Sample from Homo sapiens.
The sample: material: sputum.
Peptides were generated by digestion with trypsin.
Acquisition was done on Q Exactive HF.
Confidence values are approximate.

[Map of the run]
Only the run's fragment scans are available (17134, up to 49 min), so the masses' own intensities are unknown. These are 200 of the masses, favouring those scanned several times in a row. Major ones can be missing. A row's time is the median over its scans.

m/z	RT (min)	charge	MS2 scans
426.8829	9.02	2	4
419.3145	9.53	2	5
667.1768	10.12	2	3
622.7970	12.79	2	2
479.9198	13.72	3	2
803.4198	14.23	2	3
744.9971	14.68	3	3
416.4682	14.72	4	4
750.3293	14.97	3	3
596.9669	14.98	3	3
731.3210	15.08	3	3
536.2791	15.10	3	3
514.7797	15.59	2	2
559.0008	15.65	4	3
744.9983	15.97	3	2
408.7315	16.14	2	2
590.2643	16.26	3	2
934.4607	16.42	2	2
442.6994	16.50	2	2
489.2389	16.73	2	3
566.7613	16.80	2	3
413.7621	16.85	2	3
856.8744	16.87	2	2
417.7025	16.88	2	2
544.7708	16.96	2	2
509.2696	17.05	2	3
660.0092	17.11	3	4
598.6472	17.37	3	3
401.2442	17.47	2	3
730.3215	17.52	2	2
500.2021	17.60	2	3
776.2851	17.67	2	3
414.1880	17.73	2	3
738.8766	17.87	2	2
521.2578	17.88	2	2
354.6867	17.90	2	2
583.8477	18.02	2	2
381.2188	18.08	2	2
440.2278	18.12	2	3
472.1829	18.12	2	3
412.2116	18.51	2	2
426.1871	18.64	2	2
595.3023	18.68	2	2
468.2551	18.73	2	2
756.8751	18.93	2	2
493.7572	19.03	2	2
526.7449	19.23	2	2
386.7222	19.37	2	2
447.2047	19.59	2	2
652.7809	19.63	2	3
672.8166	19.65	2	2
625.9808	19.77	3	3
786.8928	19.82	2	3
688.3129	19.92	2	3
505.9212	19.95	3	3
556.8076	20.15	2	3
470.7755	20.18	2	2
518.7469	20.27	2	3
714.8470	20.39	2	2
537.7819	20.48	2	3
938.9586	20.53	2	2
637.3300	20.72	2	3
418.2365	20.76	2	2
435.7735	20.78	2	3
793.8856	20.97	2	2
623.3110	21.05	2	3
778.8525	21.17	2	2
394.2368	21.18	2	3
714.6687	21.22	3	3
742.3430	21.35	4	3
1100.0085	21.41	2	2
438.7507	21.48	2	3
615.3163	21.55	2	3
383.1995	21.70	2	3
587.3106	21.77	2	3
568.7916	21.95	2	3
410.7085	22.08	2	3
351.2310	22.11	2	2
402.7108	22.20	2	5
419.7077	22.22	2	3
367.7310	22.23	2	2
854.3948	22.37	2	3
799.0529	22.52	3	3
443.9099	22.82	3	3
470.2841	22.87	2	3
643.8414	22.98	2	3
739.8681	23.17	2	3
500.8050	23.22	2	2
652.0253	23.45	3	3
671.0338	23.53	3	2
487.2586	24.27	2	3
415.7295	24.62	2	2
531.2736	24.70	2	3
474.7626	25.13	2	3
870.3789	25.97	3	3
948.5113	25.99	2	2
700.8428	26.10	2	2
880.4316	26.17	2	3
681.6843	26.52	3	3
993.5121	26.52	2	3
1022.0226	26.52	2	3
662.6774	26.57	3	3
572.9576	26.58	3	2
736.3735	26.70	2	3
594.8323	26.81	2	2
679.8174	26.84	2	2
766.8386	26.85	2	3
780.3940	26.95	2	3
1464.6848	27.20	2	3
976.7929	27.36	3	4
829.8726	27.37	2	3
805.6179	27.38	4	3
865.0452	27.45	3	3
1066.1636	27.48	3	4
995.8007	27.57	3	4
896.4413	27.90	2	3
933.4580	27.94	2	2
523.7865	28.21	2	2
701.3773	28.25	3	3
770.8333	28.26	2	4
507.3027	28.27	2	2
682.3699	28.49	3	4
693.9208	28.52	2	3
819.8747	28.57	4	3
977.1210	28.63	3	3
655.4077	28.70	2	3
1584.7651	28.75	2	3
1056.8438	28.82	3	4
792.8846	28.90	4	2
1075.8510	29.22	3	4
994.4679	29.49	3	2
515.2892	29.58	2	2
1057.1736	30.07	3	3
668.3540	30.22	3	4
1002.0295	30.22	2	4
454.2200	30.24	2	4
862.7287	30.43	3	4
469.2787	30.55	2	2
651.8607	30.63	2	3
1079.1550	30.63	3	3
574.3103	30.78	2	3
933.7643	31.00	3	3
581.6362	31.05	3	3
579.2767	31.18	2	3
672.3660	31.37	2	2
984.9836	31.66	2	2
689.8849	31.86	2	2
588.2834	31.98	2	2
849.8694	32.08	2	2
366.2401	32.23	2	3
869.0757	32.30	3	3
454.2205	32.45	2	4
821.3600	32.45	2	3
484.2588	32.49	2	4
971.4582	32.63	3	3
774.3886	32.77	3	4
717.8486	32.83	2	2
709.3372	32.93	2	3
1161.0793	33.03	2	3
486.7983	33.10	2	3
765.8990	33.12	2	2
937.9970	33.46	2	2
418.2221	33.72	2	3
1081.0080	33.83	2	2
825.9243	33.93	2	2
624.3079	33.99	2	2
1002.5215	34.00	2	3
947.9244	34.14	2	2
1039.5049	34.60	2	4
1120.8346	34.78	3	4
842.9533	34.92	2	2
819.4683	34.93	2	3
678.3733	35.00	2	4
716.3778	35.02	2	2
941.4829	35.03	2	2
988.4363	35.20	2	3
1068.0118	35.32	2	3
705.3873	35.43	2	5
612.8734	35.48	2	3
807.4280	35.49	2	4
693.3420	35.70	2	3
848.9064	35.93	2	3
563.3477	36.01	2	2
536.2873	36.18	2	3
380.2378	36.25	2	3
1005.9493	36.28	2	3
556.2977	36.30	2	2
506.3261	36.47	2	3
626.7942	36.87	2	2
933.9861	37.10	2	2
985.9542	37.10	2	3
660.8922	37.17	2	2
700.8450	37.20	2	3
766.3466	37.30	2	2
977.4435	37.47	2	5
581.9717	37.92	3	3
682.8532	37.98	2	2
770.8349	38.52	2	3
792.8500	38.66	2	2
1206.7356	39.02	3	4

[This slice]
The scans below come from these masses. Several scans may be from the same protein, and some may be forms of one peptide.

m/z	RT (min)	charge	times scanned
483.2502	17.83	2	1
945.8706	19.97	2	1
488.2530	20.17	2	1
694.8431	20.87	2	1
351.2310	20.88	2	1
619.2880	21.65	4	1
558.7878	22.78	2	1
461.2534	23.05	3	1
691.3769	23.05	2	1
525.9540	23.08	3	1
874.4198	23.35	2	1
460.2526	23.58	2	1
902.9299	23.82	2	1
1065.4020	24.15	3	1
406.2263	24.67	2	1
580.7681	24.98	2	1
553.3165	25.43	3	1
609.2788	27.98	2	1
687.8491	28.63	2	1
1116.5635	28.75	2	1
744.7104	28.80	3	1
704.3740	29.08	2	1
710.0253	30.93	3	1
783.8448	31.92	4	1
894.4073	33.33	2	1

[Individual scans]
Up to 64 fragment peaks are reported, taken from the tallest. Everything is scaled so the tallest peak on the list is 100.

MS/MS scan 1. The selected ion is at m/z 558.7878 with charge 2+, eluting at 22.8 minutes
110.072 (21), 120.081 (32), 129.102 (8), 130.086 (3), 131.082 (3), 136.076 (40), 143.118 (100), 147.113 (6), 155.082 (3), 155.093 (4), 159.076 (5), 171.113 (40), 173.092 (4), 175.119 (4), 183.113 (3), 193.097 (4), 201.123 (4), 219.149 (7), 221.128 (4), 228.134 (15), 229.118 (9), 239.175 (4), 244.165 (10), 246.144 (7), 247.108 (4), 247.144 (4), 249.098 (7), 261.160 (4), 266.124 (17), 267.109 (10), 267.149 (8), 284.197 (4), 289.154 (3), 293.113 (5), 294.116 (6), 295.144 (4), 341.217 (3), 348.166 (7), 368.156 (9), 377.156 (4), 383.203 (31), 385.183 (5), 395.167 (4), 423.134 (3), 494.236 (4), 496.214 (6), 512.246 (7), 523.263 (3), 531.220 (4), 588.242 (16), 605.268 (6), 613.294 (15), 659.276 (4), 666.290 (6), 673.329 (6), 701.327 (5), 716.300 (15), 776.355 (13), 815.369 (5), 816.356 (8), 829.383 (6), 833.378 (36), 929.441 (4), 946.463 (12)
Peak labels: y2 +QV (246.144) | y3 +H (383.203) | y4 +E (512.246) | y5 +T (613.294) | y6 +Y (776.355) | y7 +G (833.378) | y8 +L (946.463) | b2 +GI (171.113) | b3 +L (284.197) | b4 +G (341.217) | y2-18 (228.134) | y2-17 (229.118) | y4-18 (494.236) | y7-18 (815.369) | y7-17 (816.356) | y8-17 (929.441) | a2 (143.118) | internal EH-18 (249.098) | internal HQ (266.124) | internal EH (267.109) | internal TEH (368.156) | internal EHQ-18 (377.156) | internal EHQ (395.167) | internal TEHQ (496.214) | internal YTEH (531.220) | immonium H (110.072) | immonium Y (136.076)
Call: GILGYTEHQV
Confidence: confident, 99%
Also possible: none

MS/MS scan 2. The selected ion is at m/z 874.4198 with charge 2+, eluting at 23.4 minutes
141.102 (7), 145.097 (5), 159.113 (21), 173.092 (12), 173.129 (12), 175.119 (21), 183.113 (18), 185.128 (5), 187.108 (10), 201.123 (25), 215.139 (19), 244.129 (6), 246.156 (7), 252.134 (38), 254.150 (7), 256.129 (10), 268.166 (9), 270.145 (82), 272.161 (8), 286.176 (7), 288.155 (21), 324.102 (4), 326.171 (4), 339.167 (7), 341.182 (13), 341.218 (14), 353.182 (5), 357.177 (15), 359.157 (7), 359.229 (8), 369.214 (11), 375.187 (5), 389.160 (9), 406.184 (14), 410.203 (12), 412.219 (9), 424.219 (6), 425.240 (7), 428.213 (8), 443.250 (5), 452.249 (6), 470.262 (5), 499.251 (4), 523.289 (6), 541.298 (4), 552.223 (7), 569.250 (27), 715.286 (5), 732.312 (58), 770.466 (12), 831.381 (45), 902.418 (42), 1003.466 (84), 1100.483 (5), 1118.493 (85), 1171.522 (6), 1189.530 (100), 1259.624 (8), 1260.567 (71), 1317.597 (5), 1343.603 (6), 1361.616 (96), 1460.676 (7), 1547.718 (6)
Peak labels: y1 +R (175.119) | y2 +A (246.156) | y3 +C(cam) (406.184) | y4 +Y (569.250) | y5 +Y (732.312) | y6 +V (831.381) | y7 +A (902.418) | y8 +T (1003.466) | y9 +D (1118.493) | y10 +A (1189.530) | y11 +A (1260.567) | y12 +T (1361.616) | y13 +V (1460.676) | y14 +S (1547.718) | b2 +LS (201.123) | b3 +S (288.155) | y3-17 (389.160) | y4-17 (552.223) | y5-17 (715.286) | y9-18 (1100.483) | y10-18 (1171.522) | y12-18 (1343.603) | b2-18 (183.113) | b3-18 (270.145) | b4-18 (369.214) | b5-18 (470.262) | b6-18 (541.298) | a2 (173.129) | internal TA-28 (145.097) | internal SV-28 (159.113) | internal TA (173.092) | internal SV (187.108) | internal TAA (244.129) | internal VTA-18 (254.150) | internal VTA (272.161) | internal YC(cam) (324.102) | internal TAAD (359.157) | internal SSVT (375.187)
Call: LSSVTAADTAVYYC(cam)AR
Confidence: confident, 99%
Also possible: none

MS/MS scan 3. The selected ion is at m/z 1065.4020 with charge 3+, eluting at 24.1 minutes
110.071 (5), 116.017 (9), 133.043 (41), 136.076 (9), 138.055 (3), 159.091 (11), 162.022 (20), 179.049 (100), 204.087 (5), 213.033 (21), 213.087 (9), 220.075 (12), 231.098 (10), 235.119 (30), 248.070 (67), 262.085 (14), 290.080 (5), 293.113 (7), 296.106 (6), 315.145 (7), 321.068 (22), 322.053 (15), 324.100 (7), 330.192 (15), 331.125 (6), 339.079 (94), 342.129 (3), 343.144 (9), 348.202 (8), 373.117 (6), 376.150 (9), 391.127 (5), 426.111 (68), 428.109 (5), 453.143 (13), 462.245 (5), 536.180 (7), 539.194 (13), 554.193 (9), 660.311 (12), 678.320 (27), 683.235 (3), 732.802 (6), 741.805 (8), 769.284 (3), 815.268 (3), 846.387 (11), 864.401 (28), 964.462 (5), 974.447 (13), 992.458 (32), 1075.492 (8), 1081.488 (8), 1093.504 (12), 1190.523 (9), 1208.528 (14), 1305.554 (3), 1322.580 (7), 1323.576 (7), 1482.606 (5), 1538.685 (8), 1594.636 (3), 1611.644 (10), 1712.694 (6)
Peak labels: y1 +C(cam) (179.049) | y2 +C(cam) (339.079) | y3 +S (426.111) | y4 +I (539.194) | y6 +TE (769.284) | b2 +HP (235.119) | b3 +I (348.202) | b4 +N (462.245) | b6 +SE (678.320) | b7 +W (864.401) | b8 +Q (992.458) | b9 +T (1093.504) | b10 +D (1208.528) | b11 +N (1322.580) | b12 +C(cam) (1482.606) | b12^2+ (741.805) | b13 +E (1611.644) | b14 +T (1712.694) | y2-18 (321.068) | b3-18 (330.192) | b6-18 (660.311) | b7-18 (846.387) | b8-18 (974.447) | b9-18 (1075.492) | b10-18 (1190.523) | b11-17 (1305.554) | b12-18^2+ (732.802) | a8 (964.462) | internal ET-18 (213.087) | internal SC(cam)-28 (220.075) | internal ET (231.098) | internal SC(cam) (248.070) | internal TC(cam) (262.085) | internal C(cam)E (290.080) | internal YE (293.113) | internal C(cam)Y-28 (296.106) | internal WQ (315.145) | internal C(cam)Y (324.100) | internal NSE (331.125) | internal C(cam)ET-18 (373.117) | internal C(cam)ET (391.127) | internal C(cam)YE (453.143) | internal TC(cam)YE (554.193) | immonium H (110.071) | immonium C(cam) (133.043) | immonium Y (136.076) | immonium W (159.091) | b11 isotope (1323.576)
Call: HPINSEWQTDNC(cam)ETC(cam)TC(cam)YETEISC(cam)C(cam)
Confidence: confident, 99%
Also possible: none

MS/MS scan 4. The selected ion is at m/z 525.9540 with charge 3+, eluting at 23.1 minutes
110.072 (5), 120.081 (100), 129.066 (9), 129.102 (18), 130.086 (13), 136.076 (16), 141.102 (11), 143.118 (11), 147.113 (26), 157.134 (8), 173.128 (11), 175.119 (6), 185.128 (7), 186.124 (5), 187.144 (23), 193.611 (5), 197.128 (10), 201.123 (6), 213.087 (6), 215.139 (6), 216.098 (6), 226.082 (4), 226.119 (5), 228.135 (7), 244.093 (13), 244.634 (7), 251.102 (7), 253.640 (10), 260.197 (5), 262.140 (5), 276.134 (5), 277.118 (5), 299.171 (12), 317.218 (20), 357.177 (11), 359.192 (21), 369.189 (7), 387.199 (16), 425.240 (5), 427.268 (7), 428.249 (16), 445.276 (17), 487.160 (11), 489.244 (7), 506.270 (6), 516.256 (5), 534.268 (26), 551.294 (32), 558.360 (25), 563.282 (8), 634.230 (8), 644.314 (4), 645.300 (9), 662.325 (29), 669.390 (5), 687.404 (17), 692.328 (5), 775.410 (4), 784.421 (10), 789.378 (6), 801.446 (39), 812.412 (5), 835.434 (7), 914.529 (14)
Peak labels: y1 +K (147.113) | y2 +L (260.197) | y3 +G (317.218) | y4 +Q (445.276) | y5 +L (558.360) | y6 +E (687.404) | y7 +N (801.446) | y8 +L (914.529) | b1 +(cam)-K (186.124) | b4 +GGS (387.199) | b5 +F (534.268) | b6 +Q (662.325) | b7 +L (775.410) | y1-18 (129.102) | y1-17 (130.086) | y4-18 (427.268) | y4-17 (428.249) | y6-18 (669.390) | y7-17 (784.421) | b2-17 (226.119) | b4-18 (369.189) | b5-18 (516.256) | b6-18 (644.314) | b6-17 (645.300) | a5 (506.270) | internal NE-28 (216.098) | internal NE-18 (226.082) | internal LN (228.135) | internal NE (244.093) | internal FQ (276.134) | internal LQG (299.171) | internal LNE (357.177) | immonium F (120.081)
Call: (cam)-KGGSFQLNELQGLK
Confidence: leaning, 75%
Also possible: none

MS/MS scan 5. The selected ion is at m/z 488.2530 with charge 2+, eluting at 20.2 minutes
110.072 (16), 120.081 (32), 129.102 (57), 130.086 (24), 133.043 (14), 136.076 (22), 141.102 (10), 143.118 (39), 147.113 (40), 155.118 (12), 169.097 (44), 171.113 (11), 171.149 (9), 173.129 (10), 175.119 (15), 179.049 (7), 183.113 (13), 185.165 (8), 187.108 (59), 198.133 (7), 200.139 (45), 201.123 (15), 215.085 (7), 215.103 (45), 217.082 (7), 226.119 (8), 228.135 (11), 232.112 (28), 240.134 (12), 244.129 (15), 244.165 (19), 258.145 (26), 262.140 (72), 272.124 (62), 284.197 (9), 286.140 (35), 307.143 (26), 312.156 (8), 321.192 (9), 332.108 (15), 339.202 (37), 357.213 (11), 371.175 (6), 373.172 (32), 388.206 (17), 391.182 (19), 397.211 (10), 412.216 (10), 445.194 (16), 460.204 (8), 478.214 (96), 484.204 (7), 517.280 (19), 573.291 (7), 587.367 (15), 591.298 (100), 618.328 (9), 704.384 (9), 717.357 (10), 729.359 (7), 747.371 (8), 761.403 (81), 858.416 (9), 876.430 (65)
Peak labels: y1 +K (147.113) | y2 +D (262.140) | y3 +E (391.182) | y4 +S (478.214) | y5 +L (591.298) | y6 +I (704.384) | y7 +G (761.403) | y8 +D (876.430) | b2 +VD (215.103) | b3 +G (272.124) | y1-18 (129.102) | y1-17 (130.086) | y3-18 (373.172) | y4-18 (460.204) | y5-18 (573.291) | y8-18 (858.416) | a2 (187.108) | a3 (244.129) | internal GI-28 (143.118) | internal GI (171.113) | internal LS-28 (173.129) | internal LS-18 (183.113) | internal LS (201.123) | internal SE (217.082) | internal GIL (284.197) | internal DGI (286.140) | internal SED (332.108) | internal LSED (445.194)
Call: VDGILSEDK
Confidence: confident, 99%
Also possible: none

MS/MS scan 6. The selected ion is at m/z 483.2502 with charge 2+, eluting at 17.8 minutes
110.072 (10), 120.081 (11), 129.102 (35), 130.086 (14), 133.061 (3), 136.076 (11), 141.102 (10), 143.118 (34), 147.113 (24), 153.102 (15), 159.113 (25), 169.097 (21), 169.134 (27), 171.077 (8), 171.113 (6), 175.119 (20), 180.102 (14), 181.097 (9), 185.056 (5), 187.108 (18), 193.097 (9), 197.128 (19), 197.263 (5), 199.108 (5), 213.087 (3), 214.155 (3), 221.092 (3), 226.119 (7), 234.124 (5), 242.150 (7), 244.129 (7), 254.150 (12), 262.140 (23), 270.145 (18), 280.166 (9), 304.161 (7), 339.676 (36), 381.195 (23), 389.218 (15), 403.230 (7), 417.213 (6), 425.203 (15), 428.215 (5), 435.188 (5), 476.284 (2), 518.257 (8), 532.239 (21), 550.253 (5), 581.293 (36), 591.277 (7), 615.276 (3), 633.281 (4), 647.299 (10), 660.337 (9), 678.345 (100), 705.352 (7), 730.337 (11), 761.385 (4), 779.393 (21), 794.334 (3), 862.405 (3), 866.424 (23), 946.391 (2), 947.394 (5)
Peak labels: y1 +K (147.113) | y2 +D (262.140) | y3 +Y (425.203) | y5 +VG (581.293) | y6 +P (678.345) | y6^2+ (339.676) | y7 +T (779.393) | y8 +S (866.424) | b2 +VS (187.108) | y1-18 (129.102) | y1-17 (130.086) | y2-18 (244.129) | y6-18 (660.337) | y7-18 (761.385) | y7-18^2+ (381.195) | b2-18 (169.097) | b3-18 (270.145) | a2 (159.113) | internal PV-28 (169.134) | internal TP-28 (171.113) | internal TP-18 (181.097) | internal GY-28 (193.097) | internal PV (197.128) | internal TP (199.108) | internal GY (221.092) | internal PVG (254.150) | internal PVGY (417.213) | internal VGYD (435.188) | internal PVGYD (532.239) | immonium Y (136.076)
Call: VSTPVGYDK
Confidence: confident, 99%
Also possible: none

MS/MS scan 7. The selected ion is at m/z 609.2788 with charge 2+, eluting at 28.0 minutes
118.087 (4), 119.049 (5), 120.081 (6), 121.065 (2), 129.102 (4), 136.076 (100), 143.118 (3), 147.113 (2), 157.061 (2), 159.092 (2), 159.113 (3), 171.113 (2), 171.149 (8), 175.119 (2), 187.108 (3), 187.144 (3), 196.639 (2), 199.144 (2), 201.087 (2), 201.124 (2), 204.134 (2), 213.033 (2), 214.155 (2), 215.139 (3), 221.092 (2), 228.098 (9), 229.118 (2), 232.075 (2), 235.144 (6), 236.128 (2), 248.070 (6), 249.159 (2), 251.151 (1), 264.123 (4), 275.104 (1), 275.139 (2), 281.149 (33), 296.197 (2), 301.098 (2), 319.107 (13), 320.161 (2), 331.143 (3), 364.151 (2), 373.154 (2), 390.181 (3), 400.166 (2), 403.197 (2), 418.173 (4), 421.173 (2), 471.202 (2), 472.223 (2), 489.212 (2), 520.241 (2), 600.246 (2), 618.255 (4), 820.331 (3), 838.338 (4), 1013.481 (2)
Peak labels: y1 +V (118.087) | y2 +Y (281.149) | b2 +SC(cam) (248.070) | b3 +A (319.107) | b4 +V (418.173) | b5 +A (489.212) | b6 +E (618.255) | b8 +YG (838.338) | b3-18 (301.098) | b4-18 (400.166) | b5-18 (471.202) | b6-18 (600.246) | b8-18 (820.331) | a4 (390.181) | internal AV-28 (143.118) | internal AV (171.113) | internal AE (201.087) | internal YG (221.092) | internal C(cam)A (232.075) | internal YGV (320.161) | internal C(cam)AV (331.143) | internal AEY (364.151) | internal AEYG (421.173) | immonium Y (136.076)
Call: SC(cam)AVAEYGVYV
Confidence: confident, 99%
Also possible: none

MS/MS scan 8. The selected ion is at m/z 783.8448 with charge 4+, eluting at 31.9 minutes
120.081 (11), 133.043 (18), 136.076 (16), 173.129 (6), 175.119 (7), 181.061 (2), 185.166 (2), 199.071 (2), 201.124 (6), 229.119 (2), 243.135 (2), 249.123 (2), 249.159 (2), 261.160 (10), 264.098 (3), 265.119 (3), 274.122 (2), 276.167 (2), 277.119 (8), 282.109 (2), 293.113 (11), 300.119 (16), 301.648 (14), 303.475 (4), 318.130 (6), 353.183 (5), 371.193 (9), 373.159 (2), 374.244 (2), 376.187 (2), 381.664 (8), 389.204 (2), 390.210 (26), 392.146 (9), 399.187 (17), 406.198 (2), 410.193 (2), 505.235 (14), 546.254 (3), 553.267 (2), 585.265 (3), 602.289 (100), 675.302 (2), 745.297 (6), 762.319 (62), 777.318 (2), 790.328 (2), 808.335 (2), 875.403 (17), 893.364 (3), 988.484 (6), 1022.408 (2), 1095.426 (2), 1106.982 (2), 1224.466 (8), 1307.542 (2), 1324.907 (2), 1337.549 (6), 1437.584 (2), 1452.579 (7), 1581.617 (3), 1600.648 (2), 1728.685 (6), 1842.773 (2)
Peak labels: y1 +R (175.119) | y2 +T (276.167) | y3 +N (390.210) | y4 +D (505.235) | y5 +P (602.289) | y5^2+ (301.648) | y6 +C(cam) (762.319) | y6^2+ (381.664) | y7 +L (875.403) | y8 +L (988.484) | b3 +EST (318.130) | b7 (808.335) | y5-17 (585.265) | y6-17 (745.297) | b2-18 (199.071) | b3-18 (300.119) | b4-18 (399.187) | b5-18 (546.254) | b6-18 (675.302) | b7-18 (790.328) | internal TV-28 (173.129) | internal TV (201.124) | internal DL (229.119) | internal EL (243.135) | internal FE-28 (249.123) | internal EY-28 (265.119) | internal LC(cam) (274.122) | internal FE (277.119) | internal EY (293.113) | internal VFE (376.187) | internal FED (392.146) | internal YEL (406.198) | immonium F (120.081) | immonium C(cam) (133.043) | immonium Y (136.076)
Call: ESTVFEDLSDEAERDEYELLC(cam)PDNTR
Confidence: fairly confident, 90%
Also possible: none

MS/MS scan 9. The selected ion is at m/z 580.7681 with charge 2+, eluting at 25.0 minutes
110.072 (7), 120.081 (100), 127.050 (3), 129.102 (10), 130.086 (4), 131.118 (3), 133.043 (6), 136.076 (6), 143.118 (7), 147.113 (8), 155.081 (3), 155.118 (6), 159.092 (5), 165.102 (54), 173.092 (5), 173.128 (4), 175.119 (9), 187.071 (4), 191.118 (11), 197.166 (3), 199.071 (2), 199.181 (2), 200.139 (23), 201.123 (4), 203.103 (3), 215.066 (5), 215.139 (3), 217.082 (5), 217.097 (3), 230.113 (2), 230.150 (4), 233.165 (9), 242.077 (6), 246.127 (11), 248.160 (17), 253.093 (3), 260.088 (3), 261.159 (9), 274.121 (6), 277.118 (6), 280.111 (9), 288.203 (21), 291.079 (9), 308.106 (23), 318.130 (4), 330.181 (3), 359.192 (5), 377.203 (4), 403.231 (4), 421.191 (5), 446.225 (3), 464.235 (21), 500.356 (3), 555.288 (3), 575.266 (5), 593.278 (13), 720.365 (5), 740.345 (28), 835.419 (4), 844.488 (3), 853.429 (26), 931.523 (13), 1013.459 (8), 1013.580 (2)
Peak labels: y1 +K (147.113) | y2 +T (248.160) | y3 +E (377.203) | y4 +S (464.235) | y5 +Q(deam) (593.278) | y6 +F (740.345) | y7 +L (853.429) | y8 +C(cam) (1013.459) | b2 +FC(cam) (308.106) | b3 +L (421.191) | y1-18 (129.102) | y1-17 (130.086) | y2-18 (230.150) | y3-18 (359.192) | y4-18 (446.225) | y5-18 (575.266) | y7-18 (835.419) | a2 (280.111) | internal Q(deam)S-18 (199.071) | internal Q(deam)S (217.082) | internal LF-28 (233.165) | internal C(cam)L-28 (246.127) | internal LF (261.159) | internal C(cam)L (274.121) | internal FQ(deam) (277.118) | internal SET (318.130) | immonium F (120.081) | immonium C(cam) (133.043)
Call: FC(cam)LFQ(deam)SETK
Confidence: confident, 99%
Also possible: none

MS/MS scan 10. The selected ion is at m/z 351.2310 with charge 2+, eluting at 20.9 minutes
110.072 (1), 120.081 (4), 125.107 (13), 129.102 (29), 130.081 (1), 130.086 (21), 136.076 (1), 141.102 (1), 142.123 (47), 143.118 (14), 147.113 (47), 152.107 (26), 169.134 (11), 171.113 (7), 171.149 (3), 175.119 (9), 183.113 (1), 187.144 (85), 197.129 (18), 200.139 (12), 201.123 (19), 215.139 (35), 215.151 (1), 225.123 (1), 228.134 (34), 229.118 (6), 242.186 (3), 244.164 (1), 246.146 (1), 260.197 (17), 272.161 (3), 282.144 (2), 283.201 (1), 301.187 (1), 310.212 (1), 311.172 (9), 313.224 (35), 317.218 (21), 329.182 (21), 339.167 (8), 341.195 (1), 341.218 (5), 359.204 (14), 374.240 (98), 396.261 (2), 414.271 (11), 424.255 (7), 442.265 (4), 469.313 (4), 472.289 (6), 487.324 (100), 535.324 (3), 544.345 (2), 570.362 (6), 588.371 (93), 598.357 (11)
Peak labels: y1 +K (147.113) | y2 +I (260.197) | y3 +G (317.218) | y4 +G (374.240) | y5 +I (487.324) | y5^2+ (244.164) | y6 +T (588.371) | b2 +LT (215.139) | b5 +IGG (442.265) | y1-18 (129.102) | y1-17 (130.086) | y2-18 (242.186) | y6-18 (570.362) | b2-18 (197.129) | b3-18 (310.212) | b5-18 (424.255) | a2 (187.144) | a5 (414.271) | internal IG-28 (143.118) | internal IG (171.113) | internal IGG (228.134) | internal TIG (272.161) | internal TIGG (329.182) | internal IGGI (341.218)
Call: LTIGGIK
Confidence: confident, 99%
Also possible: none

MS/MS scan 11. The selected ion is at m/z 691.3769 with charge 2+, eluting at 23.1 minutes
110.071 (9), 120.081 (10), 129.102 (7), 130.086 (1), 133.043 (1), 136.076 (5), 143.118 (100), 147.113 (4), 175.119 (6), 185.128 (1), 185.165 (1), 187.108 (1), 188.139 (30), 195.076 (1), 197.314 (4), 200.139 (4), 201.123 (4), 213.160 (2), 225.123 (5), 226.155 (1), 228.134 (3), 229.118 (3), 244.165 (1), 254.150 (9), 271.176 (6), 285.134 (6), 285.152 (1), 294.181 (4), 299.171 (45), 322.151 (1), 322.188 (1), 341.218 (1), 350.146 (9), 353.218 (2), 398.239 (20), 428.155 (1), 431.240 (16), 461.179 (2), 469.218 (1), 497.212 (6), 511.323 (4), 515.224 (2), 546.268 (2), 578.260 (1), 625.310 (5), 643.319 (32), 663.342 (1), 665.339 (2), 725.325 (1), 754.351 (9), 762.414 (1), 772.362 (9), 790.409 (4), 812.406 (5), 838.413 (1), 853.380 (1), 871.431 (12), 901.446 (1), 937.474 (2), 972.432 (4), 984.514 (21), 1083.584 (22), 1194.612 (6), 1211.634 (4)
Peak labels: y1 +K (147.113) | y2 +F (294.181) | y3 +H (431.240) | y4 +D (546.268) | y5 +P (643.319) | y6 +E (772.362) | y7 +V (871.431) | y8 +L (984.514) | y9 +V (1083.584) | y10 +Q (1211.634) | b2 +(cam)-IQ (299.171) | b3 +V (398.239) | b4 +L (511.323) | y1-18 (129.102) | y1-17 (130.086) | y5-18 (625.310) | y6-18 (754.351) | y10-17 (1194.612) | a1 (143.118) | a2 (271.176) | internal VL-28 (185.165) | internal QV-28 (200.139) | internal VE-28 (201.123) | internal VL (213.160) | internal QV (228.134) | internal VE (229.118) | internal HF (285.134) | internal QVL (341.218) | internal PDH (350.146) | internal PDHF (497.212) | immonium H (110.071) | immonium F (120.081)
Call: (cam)-IQVLVEPDHFK
Confidence: fairly confident, 85%
Also possible: none

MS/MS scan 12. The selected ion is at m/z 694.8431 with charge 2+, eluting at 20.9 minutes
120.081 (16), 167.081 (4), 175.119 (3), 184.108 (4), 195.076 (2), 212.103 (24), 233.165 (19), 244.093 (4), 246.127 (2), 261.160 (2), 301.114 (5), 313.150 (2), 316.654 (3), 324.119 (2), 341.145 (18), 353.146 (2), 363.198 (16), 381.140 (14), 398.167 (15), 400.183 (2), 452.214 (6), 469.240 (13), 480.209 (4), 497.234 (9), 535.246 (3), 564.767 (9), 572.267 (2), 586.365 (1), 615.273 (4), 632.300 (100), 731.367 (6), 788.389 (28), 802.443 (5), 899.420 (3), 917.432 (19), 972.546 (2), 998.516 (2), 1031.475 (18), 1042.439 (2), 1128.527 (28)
Peak labels: y1 +R (175.119) | y3 +ST (363.198) | y5 +GD (535.246) | y6 +P (632.300) | y6^2+ (316.654) | y7 +V (731.367) | y8 +G (788.389) | y9 +E (917.432) | y10 +N (1031.475) | y11 +P (1128.527) | y11^2+ (564.767) | b2 +FI (261.160) | y6-17 (615.273) | y9-18 (899.420) | a2 (233.165) | internal PN-28 (184.108) | internal PN (212.103) | internal NE (244.093) | internal NEG (301.114) | internal PNE (341.145) | internal PNEG (398.167) | internal NEGV (400.183) | internal PNEGV (497.234) | immonium F (120.081)
Call: FIPNEGVPGDSTR
Confidence: confident, 99%
Also possible: none

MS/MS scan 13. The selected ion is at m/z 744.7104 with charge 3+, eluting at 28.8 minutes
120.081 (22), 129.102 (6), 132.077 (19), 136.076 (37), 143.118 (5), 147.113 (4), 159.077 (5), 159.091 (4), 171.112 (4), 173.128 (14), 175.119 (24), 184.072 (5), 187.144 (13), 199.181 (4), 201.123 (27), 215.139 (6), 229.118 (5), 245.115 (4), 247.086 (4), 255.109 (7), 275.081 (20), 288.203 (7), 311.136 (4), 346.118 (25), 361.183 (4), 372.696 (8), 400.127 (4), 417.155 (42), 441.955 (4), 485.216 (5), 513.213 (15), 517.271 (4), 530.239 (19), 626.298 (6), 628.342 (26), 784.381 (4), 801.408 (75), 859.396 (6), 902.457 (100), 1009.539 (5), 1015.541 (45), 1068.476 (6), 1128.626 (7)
Peak labels: y1 +R (175.119) | y2 +I (288.203) | y6^2+ (372.696) | y7 +G (801.408) | y8 +T (902.457) | y9 +I (1015.541) | y10 +L (1128.626) | b2 +(cam)-GC(cam) (275.081) | b3 +A (346.118) | b4 +A (417.155) | b5 +I (530.239) | b8 +LDT (859.396) | y7-17 (784.381) | a2 (247.086) | internal TG (159.077) | internal SL-28 (173.128) | internal IT-28 (187.144) | internal SL (201.123) | internal IT (215.139) | internal LD (229.118)
Call: (cam)-GC(cam)AAILDTGTSLITGPTEEIR
Confidence: fairly confident, 85%
Also possible: none

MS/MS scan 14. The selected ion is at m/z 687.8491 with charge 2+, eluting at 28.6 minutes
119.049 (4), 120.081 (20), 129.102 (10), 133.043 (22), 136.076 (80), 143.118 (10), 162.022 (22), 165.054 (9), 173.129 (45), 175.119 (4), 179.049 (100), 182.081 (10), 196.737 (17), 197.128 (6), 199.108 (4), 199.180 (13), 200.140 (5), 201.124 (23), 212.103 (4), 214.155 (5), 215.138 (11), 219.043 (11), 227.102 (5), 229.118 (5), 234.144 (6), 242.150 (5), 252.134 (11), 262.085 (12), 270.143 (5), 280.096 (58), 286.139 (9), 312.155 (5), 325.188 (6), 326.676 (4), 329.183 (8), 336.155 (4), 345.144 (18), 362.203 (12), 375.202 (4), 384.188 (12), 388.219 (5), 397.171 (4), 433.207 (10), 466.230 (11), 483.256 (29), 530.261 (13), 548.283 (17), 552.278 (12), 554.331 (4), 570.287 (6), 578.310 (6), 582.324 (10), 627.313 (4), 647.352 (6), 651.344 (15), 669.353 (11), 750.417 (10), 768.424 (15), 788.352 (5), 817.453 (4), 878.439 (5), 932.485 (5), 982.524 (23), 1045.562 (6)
Peak labels: y1 +C(cam) (179.049) | y2 +T (280.096) | b2 +VP (197.128) | b5 +TAN (483.256) | b6 +V (582.324) | b7 +S (669.353) | b8 +V (768.424) | b10 +VD (982.524) | y2-18 (262.085) | b5-17 (466.230) | b7-18 (651.344) | b8-18 (750.417) | a6 (554.331) | internal PTA-18 (252.134) | internal PTA (270.143) | internal PTAN (384.188) | internal PTANVS (570.287) | immonium C(cam) (133.043)
Call: VPTANVSVVDLTC(cam)
Confidence: confident, 99%
Also possible: none

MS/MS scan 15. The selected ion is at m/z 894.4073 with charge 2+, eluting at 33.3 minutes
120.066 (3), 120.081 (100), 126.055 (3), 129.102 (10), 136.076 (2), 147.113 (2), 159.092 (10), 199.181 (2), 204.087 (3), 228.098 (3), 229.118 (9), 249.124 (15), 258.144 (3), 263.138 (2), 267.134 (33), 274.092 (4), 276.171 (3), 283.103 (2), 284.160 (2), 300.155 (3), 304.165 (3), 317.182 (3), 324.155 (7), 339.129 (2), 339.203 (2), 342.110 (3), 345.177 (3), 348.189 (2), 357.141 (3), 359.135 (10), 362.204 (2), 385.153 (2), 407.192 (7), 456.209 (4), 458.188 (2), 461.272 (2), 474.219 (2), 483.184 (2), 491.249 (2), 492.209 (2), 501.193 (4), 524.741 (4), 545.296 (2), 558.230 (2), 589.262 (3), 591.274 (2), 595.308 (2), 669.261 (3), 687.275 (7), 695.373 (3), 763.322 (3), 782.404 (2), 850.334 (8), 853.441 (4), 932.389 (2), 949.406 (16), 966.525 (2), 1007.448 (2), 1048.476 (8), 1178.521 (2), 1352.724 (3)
Peak labels: y1 +T (120.066) | y2 +F (267.134) | b3 +WGD (359.135) | b6 +AGA (558.230) | b7 +E (687.275) | b8 +Y (850.334) | b9 +V (949.406) | b10 +V (1048.476) | y2-18 (249.124) | y3-18 (348.189) | b7-18 (669.261) | internal VE (229.118) | internal TGV (258.144) | internal YV (263.138) | internal GVF (304.165) | internal STGV (345.177) | internal EYVV (491.249) | immonium F (120.081) | immonium Y (136.076) | immonium W (159.092)
Call: WGDAGAEYVVESTGVFT
Confidence: confident, 99%
Also possible: none

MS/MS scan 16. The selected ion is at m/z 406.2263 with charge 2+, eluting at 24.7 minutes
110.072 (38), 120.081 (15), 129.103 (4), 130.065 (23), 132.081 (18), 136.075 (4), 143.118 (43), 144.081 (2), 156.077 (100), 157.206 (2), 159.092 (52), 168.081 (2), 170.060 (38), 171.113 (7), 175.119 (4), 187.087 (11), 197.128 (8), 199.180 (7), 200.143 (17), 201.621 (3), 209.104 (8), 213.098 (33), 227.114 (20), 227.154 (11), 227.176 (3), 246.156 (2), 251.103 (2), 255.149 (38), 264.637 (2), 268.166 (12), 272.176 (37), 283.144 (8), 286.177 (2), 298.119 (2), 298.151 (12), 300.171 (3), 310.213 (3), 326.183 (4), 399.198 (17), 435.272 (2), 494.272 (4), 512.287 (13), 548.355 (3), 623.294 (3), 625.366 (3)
Peak labels: y1 +H (156.077) | y2 +A (227.114) | y3 +A (298.151) | y4 +T (399.198) | y5 +L (512.287) | y6 +L (625.366) | b2 +WL (300.171) | y2-18 (209.104) | y5-18 (494.272) | a2 (272.176) | internal LL-28 (199.180) | internal LL (227.176) | internal LTA-18 (268.166) | internal LTA (286.177) | immonium H (110.072) | immonium W (159.092)
Call: WLLTAAH
Confidence: fairly confident, 95%
Also possible: none

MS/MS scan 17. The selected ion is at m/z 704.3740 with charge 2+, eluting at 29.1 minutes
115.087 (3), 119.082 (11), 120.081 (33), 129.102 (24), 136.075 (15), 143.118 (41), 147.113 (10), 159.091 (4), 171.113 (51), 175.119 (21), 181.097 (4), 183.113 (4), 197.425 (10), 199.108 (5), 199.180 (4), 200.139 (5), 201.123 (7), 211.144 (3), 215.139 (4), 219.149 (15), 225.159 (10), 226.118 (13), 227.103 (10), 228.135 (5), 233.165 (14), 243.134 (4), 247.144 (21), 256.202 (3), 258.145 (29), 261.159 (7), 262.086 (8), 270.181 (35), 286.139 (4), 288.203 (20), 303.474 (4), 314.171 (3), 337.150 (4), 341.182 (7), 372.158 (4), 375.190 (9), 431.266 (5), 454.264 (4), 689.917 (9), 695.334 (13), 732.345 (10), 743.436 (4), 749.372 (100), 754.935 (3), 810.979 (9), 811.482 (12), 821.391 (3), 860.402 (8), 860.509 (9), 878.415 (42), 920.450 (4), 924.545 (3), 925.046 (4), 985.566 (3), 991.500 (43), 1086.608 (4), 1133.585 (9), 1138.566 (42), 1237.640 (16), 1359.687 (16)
Peak labels: y1 +R (175.119) | y5 (749.372) | y5^2+ (375.190) | y6 +E (878.415) | y7 +L (991.500) | y8 +F (1138.566) | y9 +V (1237.640) | b2 +AV (171.113) | b3 +V (270.181) | y5-17 (732.345) | y6-18 (860.402) | a2 (143.118) | internal EP-28 (199.108) | internal LE-28 (215.139) | internal VF-28 (219.149) | internal PQ (226.118) | internal EP (227.103) | internal FL-28 (233.165) | internal LE (243.134) | internal VF (247.144) | internal FL (261.159) | immonium F (120.081) | immonium Y (136.075) | immonium W (159.091)
Call: AVVFLEPQWYR
Confidence: confident, 99%
Also possible: none

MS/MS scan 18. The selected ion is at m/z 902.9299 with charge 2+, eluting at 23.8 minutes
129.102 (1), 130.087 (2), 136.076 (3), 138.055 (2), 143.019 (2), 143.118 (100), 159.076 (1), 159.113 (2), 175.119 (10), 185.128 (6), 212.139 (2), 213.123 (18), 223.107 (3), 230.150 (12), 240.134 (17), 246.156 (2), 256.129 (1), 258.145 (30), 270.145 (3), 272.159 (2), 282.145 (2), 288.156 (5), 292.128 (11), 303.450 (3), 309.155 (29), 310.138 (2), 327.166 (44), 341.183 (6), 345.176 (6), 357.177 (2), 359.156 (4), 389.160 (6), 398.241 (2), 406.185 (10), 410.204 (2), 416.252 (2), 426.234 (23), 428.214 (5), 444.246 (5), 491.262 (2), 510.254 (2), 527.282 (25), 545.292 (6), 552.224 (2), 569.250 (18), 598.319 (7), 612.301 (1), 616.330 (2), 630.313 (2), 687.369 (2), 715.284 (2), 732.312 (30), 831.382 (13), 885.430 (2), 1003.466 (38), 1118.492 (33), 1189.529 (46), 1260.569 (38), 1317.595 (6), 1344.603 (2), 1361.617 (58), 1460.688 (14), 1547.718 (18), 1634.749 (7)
Compared with scan 2, the neutral mass is about 57.02 Da heavier. Shared peaks include that scan's y6, y8, y9, y10, y11, y12, y13 and y14. Moved by the same mass: that scan's b2 to 258.145, b3 to 345.176.
Peak labels: y1 +R (175.119) | y2 +A (246.156) | y3 +C(cam) (406.185) | y4 +Y (569.250) | y5 +Y (732.312) | y6 +V (831.382) | y8 +TA (1003.466) | y9 +D (1118.492) | y10 +A (1189.529) | y11 +A (1260.569) | y12 +T (1361.617) | y13 +V (1460.688) | y14 +S (1547.718) | y15 +S (1634.749) | b2 +(cam)-LS (258.145) | b3 +S (345.176) | b4 +V (444.246) | b5 +T (545.292) | b6 +A (616.330) | b7 +A (687.369) | y3-17 (389.160) | y4-17 (552.224) | y5-17 (715.284) | b2-18 (240.134) | b3-18 (327.166) | b4-18 (426.234) | b5-18 (527.282) | b6-18 (598.319) | b9-18 (885.430) | a1 (143.118) | a2 (230.150) | a4 (416.252) | internal SVT-18 (270.145) | internal VTA (272.159) | internal SVT (288.156) | internal TAAD (359.156) | immonium Y (136.076)
Call: (cam)-LSSVTAADTAVYYC(cam)AR
Confidence: fairly confident, 90%
Also possible: none

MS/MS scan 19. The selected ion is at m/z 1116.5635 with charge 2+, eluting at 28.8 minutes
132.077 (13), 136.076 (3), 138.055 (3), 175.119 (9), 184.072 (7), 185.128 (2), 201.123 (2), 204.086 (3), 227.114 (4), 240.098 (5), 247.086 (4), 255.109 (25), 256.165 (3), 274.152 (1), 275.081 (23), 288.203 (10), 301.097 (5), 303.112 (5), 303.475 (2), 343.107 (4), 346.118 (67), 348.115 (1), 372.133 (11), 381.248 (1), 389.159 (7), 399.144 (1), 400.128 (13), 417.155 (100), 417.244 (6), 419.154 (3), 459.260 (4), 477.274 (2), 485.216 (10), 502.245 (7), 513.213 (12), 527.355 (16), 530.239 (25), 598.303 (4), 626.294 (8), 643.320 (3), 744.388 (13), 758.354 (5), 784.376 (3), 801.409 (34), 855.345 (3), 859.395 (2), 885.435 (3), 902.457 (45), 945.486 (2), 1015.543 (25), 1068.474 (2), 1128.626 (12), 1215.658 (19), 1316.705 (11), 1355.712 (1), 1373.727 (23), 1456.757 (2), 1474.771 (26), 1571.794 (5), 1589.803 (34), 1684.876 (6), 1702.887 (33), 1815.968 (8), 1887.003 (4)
Same neutral mass as scan 13, at another charge and at about the same time. The peaks in common include scan 13's b5, b8, y1, y2, y7, y8, y9 and y10.
Peak labels: y1 +R (175.119) | y2 +I (288.203) | y3 +E (417.244) | y6 +PTE (744.388) | y7 +G (801.409) | y8 +T (902.457) | y9 +I (1015.543) | y10 +L (1128.626) | y11 +S (1215.658) | y12 +T (1316.705) | y13 +G (1373.727) | y14 +T (1474.771) | y15 +D (1589.803) | y16 +L (1702.887) | y17 +I (1815.968) | y18 +A (1887.003) | b2 +(cam)-GC(cam) (275.081) | b3 +A (346.118) | b4 +A (417.155) | b5 +I (530.239) | b6 +L (643.320) | b7 +D (758.354) | b8 +T (859.395) | y7-17 (784.376) | y8-17 (885.435) | y13-18 (1355.712) | y14-18 (1456.757) | y15-18 (1571.794) | y16-18 (1684.876) | b4-18 (399.144) | a2 (247.086) | a4 (389.159) | a5 (502.245) | internal AI (185.128) | internal SL (201.123) | internal AAI (256.165) | internal C(cam)AA (303.112)
Call: (cam)-GC(cam)AAILDTGTSLITGPTEEIR
Confidence: leaning, 80%
Also possible: none

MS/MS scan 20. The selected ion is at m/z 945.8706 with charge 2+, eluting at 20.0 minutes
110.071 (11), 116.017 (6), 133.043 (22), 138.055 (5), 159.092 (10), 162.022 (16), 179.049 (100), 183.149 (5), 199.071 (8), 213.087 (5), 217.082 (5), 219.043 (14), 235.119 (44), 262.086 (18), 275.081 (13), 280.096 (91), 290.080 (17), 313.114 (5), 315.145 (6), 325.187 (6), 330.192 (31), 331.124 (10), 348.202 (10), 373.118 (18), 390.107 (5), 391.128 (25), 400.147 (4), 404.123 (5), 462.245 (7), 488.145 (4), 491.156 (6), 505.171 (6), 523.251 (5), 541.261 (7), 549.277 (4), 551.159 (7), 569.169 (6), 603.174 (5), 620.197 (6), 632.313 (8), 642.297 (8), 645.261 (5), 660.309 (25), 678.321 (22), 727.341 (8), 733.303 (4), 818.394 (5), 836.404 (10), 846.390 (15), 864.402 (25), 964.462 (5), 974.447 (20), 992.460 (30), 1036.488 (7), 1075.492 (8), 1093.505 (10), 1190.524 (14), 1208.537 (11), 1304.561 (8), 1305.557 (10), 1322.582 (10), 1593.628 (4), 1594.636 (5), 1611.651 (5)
Against scan 3, this peptide measures about 1303.46 Da lighter. Shared peaks include scan 3's b6, b7, b8, b9, b10, b11, b13 and y1.
Peak labels: y1 +C(cam) (179.049) | y2 +T (280.096) | y4 +C(cam)E (569.169) | b2 +HP (235.119) | b3 +I (348.202) | b4 +N (462.245) | b5 +S (549.277) | b6 +E (678.321) | b7 +W (864.402) | b8 +Q (992.460) | b9 +T (1093.505) | b10 +D (1208.537) | b11 +N (1322.582) | b13 +C(cam)E (1611.651) | y2-18 (262.086) | y3-18 (391.128) | y4-18 (551.159) | b3-18 (330.192) | b6-18 (660.309) | b7-18 (846.390) | b8-18 (974.447) | b9-18 (1075.492) | b10-18 (1190.524) | b11-18 (1304.561) | b11-17 (1305.557) | b13-18 (1593.628) | b13-17 (1594.636) | a7 (836.404) | a8 (964.462) | internal SE-18 (199.071) | internal SE (217.082) | internal NC(cam) (275.081) | internal C(cam)E (290.080) | internal NSE-18 (313.114) | internal WQ (315.145) | internal PIN (325.187) | internal NSE (331.124) | internal DNC(cam) (390.107) | internal NC(cam)E (404.123) | internal TDNC(cam) (491.156) | internal NC(cam)ET (505.171) | internal PINSE (541.261) | internal PINSEW (727.341) | immonium H (110.071) | immonium C(cam) (133.043) | immonium W (159.092)
Call: HPINSEWQTDNC(cam)ETC(cam)
Confidence: confident, 99%
Also possible: none

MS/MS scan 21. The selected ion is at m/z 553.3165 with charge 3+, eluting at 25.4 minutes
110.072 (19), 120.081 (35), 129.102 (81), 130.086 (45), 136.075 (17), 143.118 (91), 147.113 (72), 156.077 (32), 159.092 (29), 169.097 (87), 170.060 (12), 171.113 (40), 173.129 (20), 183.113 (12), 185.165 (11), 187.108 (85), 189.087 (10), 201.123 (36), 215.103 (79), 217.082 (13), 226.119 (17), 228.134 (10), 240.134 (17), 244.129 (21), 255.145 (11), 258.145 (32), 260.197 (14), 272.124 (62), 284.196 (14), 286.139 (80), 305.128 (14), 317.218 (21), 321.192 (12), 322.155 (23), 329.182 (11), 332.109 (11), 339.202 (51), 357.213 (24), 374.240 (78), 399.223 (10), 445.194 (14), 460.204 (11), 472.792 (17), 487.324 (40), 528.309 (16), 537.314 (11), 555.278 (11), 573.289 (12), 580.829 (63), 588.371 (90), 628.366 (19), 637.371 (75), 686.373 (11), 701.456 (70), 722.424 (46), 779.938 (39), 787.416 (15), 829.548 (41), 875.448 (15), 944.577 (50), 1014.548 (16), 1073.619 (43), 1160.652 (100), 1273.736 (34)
Compared with scan 5, the neutral mass is about 682.44 Da heavier. Shared peaks include that scan's b2, b3 and y1. Shifted by that mass: scan 5's y2 to 944.577 (y9 here), y3 to 1073.619 (y10 here), y4 to 1160.652 (y11 here), y5 to 1273.736 (y12 here).
Peak labels: y1 +K (147.113) | y2 +I (260.197) | y3 +G (317.218) | y4 +G (374.240) | y5 +I (487.324) | y6 +T (588.371) | y7 +L (701.456) | y8 +K (829.548) | y9 +D (944.577) | y9^2+ (472.792) | y10 +E (1073.619) | y10^2+ (537.314) | y11 +S (1160.652) | y11^2+ (580.829) | y12 +L (1273.736) | y12^2+ (637.371) | y14^2+ +GI (722.424) | y15^2+ +D (779.938) | b2 +VD (215.103) | b3 +G (272.124) | y1-18 (129.102) | y1-17 (130.086) | y4-17 (357.213) | y10-18^2+ (528.309) | y12-18^2+ (628.366) | a2 (187.108) | a3 (244.129) | internal GI-28 (143.118) | internal GI (171.113) | internal LS-28 (173.129) | internal LS-18 (183.113) | internal SE-28 (189.087) | internal LS (201.123) | internal SE (217.082) | internal IGG (228.134) | internal GIL (284.196) | internal DGI (286.139) | internal TIGG (329.182) | internal SED (332.109) | internal DGIL (399.223) | internal LSED (445.194) | internal SEDK (460.204)
Call: VDGILSEDKLTIGGIK
Confidence: confident, 99%
Also possible: none

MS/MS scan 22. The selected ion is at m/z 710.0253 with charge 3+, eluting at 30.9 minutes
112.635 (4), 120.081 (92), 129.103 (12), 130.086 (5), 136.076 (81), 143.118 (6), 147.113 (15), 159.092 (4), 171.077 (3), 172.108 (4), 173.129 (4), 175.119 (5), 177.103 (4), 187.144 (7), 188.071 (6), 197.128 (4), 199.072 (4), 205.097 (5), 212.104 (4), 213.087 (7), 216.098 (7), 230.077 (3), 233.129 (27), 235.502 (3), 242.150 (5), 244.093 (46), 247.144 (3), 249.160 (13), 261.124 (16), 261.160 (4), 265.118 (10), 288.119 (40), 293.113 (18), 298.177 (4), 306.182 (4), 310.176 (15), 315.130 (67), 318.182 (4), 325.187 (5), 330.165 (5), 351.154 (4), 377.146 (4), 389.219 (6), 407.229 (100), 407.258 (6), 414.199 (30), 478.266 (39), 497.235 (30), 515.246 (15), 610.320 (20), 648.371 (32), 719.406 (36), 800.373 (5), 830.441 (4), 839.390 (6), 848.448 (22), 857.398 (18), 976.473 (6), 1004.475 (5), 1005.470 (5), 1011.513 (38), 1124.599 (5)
Peak labels: y1 +K (147.113) | y2 +Y (310.176) | y3 +P (407.229) | y4 +A (478.266) | y6 +GL (648.371) | y7 +A (719.406) | y8 +E (848.448) | y9 +Y (1011.513) | y10 +I (1124.599) | b2 +(cam)-AD (244.093) | b3 +A (315.130) | b4 +V (414.199) | b5 +T (515.246) | b8 +LDG (800.373) | b9 +G (857.398) | b10 +F (1004.475) | y1-18 (129.103) | y1-17 (130.086) | y3-18 (389.219) | y8-18 (830.441) | b5-18 (497.235) | b6-18 (610.320) | b9-18 (839.390) | a2 (216.098) | a10 (976.473) | internal GF-28 (177.103) | internal GF (205.097) | internal DGG (230.077) | internal PY-28 (233.129) | internal AGL (242.150) | internal PY (261.124) | internal FI (261.160) | internal YE-28 (265.118) | internal YE (293.113) | internal GFI (318.182) | internal TLD (330.165) | internal DGGF (377.146) | immonium F (120.081) | immonium Y (136.076) | b10 isotope (1005.470)
Call: (cam)-ADAVTLDGGFIYEAGLAPYK
Confidence: leaning, 75%
Also possible: none

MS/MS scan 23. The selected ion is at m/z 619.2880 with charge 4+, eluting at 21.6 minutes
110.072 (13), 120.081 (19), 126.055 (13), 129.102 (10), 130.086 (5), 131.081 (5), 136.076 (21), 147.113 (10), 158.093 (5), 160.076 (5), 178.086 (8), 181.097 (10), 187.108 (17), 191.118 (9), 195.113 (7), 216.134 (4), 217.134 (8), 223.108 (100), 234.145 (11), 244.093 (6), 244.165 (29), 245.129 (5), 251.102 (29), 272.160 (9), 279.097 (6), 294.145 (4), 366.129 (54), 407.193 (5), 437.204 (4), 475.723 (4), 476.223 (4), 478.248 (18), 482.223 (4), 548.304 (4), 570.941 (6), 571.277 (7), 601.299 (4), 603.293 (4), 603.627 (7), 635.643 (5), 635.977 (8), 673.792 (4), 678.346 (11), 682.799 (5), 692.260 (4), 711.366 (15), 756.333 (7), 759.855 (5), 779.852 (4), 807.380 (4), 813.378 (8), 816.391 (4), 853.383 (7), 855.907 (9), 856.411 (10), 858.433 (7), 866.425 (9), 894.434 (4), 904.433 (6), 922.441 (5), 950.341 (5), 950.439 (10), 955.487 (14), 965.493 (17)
Peak labels: no ion series assigned
Call: unassigned

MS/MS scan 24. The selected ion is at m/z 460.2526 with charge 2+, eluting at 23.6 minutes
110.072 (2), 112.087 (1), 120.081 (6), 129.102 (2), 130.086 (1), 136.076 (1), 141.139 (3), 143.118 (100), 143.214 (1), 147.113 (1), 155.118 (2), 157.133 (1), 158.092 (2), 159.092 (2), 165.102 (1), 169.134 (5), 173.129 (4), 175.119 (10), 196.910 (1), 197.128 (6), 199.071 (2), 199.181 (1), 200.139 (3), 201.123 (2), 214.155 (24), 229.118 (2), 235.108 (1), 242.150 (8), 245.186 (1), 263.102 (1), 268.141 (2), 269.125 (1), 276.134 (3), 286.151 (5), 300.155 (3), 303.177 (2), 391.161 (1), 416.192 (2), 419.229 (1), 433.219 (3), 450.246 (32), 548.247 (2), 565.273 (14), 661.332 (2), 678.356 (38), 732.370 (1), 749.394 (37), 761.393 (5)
Peak labels: y1 +R (175.119) | y2 +Q (303.177) | y3 +F (450.246) | y4 +D (565.273) | y5 +L (678.356) | y6 +A (749.394) | b2 +(cam)-IA (242.150) | y1-17 (158.092) | y2-17 (286.151) | y3-17 (433.219) | y4-17 (548.247) | y5-17 (661.332) | y6-17 (732.370) | a1 (143.118) | a2 (214.155) | internal LD-28 (201.123) | internal LD (229.118) | internal DF-28 (235.108) | internal DF (263.102) | internal FQ (276.134) | internal ALD (300.155) | internal DFQ (391.161) | immonium R-17 (112.087) | immonium F (120.081)
Call: (cam)-IALDFQR
Confidence: fairly confident, 85%
Also possible: none

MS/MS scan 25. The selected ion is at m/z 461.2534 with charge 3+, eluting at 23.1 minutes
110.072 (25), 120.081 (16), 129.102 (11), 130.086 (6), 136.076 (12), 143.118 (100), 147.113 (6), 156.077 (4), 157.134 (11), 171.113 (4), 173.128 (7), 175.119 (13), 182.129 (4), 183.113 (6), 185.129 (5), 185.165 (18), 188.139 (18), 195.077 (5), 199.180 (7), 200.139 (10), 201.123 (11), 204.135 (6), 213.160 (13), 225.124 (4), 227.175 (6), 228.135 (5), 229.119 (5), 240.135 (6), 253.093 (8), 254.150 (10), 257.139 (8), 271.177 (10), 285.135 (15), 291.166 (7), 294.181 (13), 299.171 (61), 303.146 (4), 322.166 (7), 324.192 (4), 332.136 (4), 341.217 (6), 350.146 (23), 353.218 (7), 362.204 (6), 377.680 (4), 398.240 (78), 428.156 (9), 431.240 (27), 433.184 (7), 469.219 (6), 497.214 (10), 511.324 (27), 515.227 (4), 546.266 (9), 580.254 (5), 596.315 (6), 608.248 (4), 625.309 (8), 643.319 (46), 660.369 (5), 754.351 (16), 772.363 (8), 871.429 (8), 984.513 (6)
The same neutral mass as scan 11, in a different charge state and at about the same time. Recurring here: scan 11's y1, y2, y3, y4, y5, y6, y7 and y8.
Peak labels: y1 +K (147.113) | y2 +F (294.181) | y3 +H (431.240) | y4 +D (546.266) | y5 +P (643.319) | y5^2+ (322.166) | y6 +E (772.363) | y7 +V (871.429) | y8 +L (984.513) | b1 +(cam)-I (171.113) | b2 +Q (299.171) | b3 +V (398.240) | b4 +L (511.324) | y1-18 (129.102) | y1-17 (130.086) | y5-18 (625.309) | y6-18 (754.351) | y6-18^2+ (377.680) | a1 (143.118) | a2 (271.177) | internal VL-28 (185.165) | internal QV-28 (200.139) | internal VE-28 (201.123) | internal VL (213.160) | internal QV (228.135) | internal VE (229.119) | internal DH (253.093) | internal HF-28 (257.139) | internal HF (285.135) | internal QVL (341.217) | internal PDH (350.146) | internal PDHF (497.214) | immonium H (110.072) | immonium F (120.081)
Call: (cam)-IQVLVEPDHFK
Confidence: fairly confident, 90%
Also possible: none

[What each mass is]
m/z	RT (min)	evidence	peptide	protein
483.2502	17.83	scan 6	VSTPVGYDK	MSMB
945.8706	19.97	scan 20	HPINSEWQTDNC(cam)ETC(cam)	MSMB
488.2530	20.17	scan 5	VDGILSEDK	NAPSA
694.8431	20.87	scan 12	FIPNEGVPGDSTR	MSMB
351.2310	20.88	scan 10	LTIGGIK	NAPSA
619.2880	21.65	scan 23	not assigned	-
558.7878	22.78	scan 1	GILGYTEHQV	GAPDH
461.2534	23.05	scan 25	(cam)-IQVLVEPDHFK	LGALS3
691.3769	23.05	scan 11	(cam)-IQVLVEPDHFK	LGALS3
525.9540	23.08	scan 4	(cam)-KGGSFQLNELQGLK (uncertain)	LTF, if the peptide is right
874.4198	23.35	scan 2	LSSVTAADTAVYYC(cam)AR	IGHV4-34 (or a close relative)
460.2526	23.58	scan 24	(cam)-IALDFQR	LGALS3
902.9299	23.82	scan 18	(cam)-LSSVTAADTAVYYC(cam)AR	IGHV4-34 (or a close relative)
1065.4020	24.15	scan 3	HPINSEWQTDNC(cam)ETC(cam)TC(cam)YETEISC(cam)C(cam)	MSMB
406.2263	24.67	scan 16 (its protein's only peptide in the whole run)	WLLTAAH	KLK11 (or a close relative) (rests on one peptide)
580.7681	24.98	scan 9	FC(cam)LFQ(deam)SETK	LTF
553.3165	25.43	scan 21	VDGILSEDKLTIGGIK	NAPSA
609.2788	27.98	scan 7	SC(cam)AVAEYGVYV	HP (or a close relative)
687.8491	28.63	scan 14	VPTANVSVVDLTC(cam)	GAPDH
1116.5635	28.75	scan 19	(cam)-GC(cam)AAILDTGTSLITGPTEEIR (uncertain)	NAPSA, if the peptide is right
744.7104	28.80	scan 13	(cam)-GC(cam)AAILDTGTSLITGPTEEIR	NAPSA
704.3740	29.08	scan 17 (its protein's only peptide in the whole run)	AVVFLEPQWYR	FCGR3A (rests on one peptide)
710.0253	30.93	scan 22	(cam)-ADAVTLDGGFIYEAGLAPYK (uncertain)	LTF, if the peptide is right
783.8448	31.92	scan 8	ESTVFEDLSDEAERDEYELLC(cam)PDNTR	LTF
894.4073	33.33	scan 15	WGDAGAEYVVESTGVFT	GAPDH

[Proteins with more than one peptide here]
- Scans 1, 14 and 15: 3 peptides of Glyceraldehyde-3-phosphate dehydrogenase (GAPDH, P04406). These scans cover residues 87-103, 235-247 and 272-281 of its 335 residues.
- Scans 3, 6, 12 and 20: 4 peptides of Beta-microseminoprotein (MSMB, P08118). These scans cover residues 24-36, 46-70 and 73-81 of its 114 residues.
- Scans 5, 10, 13 and 21: 4 peptides of Napsin-A (NAPSA, O96009). These scans cover residues 146-161 and 277-297 of its 420 residues. Scan 19 may belong here too.
- Scans 8 and 9: 2 peptides of Lactotransferrin (LTF, P02788). These scans cover residues 230-255 and 650-658 of its 710 residues. Scans 4 and 22 may belong here too.
- Scans 11, 24 and 25: 2 peptides of Galectin-3 (LGALS3, P17931). These scans cover residues 145-151 and 200-210 of its 250 residues.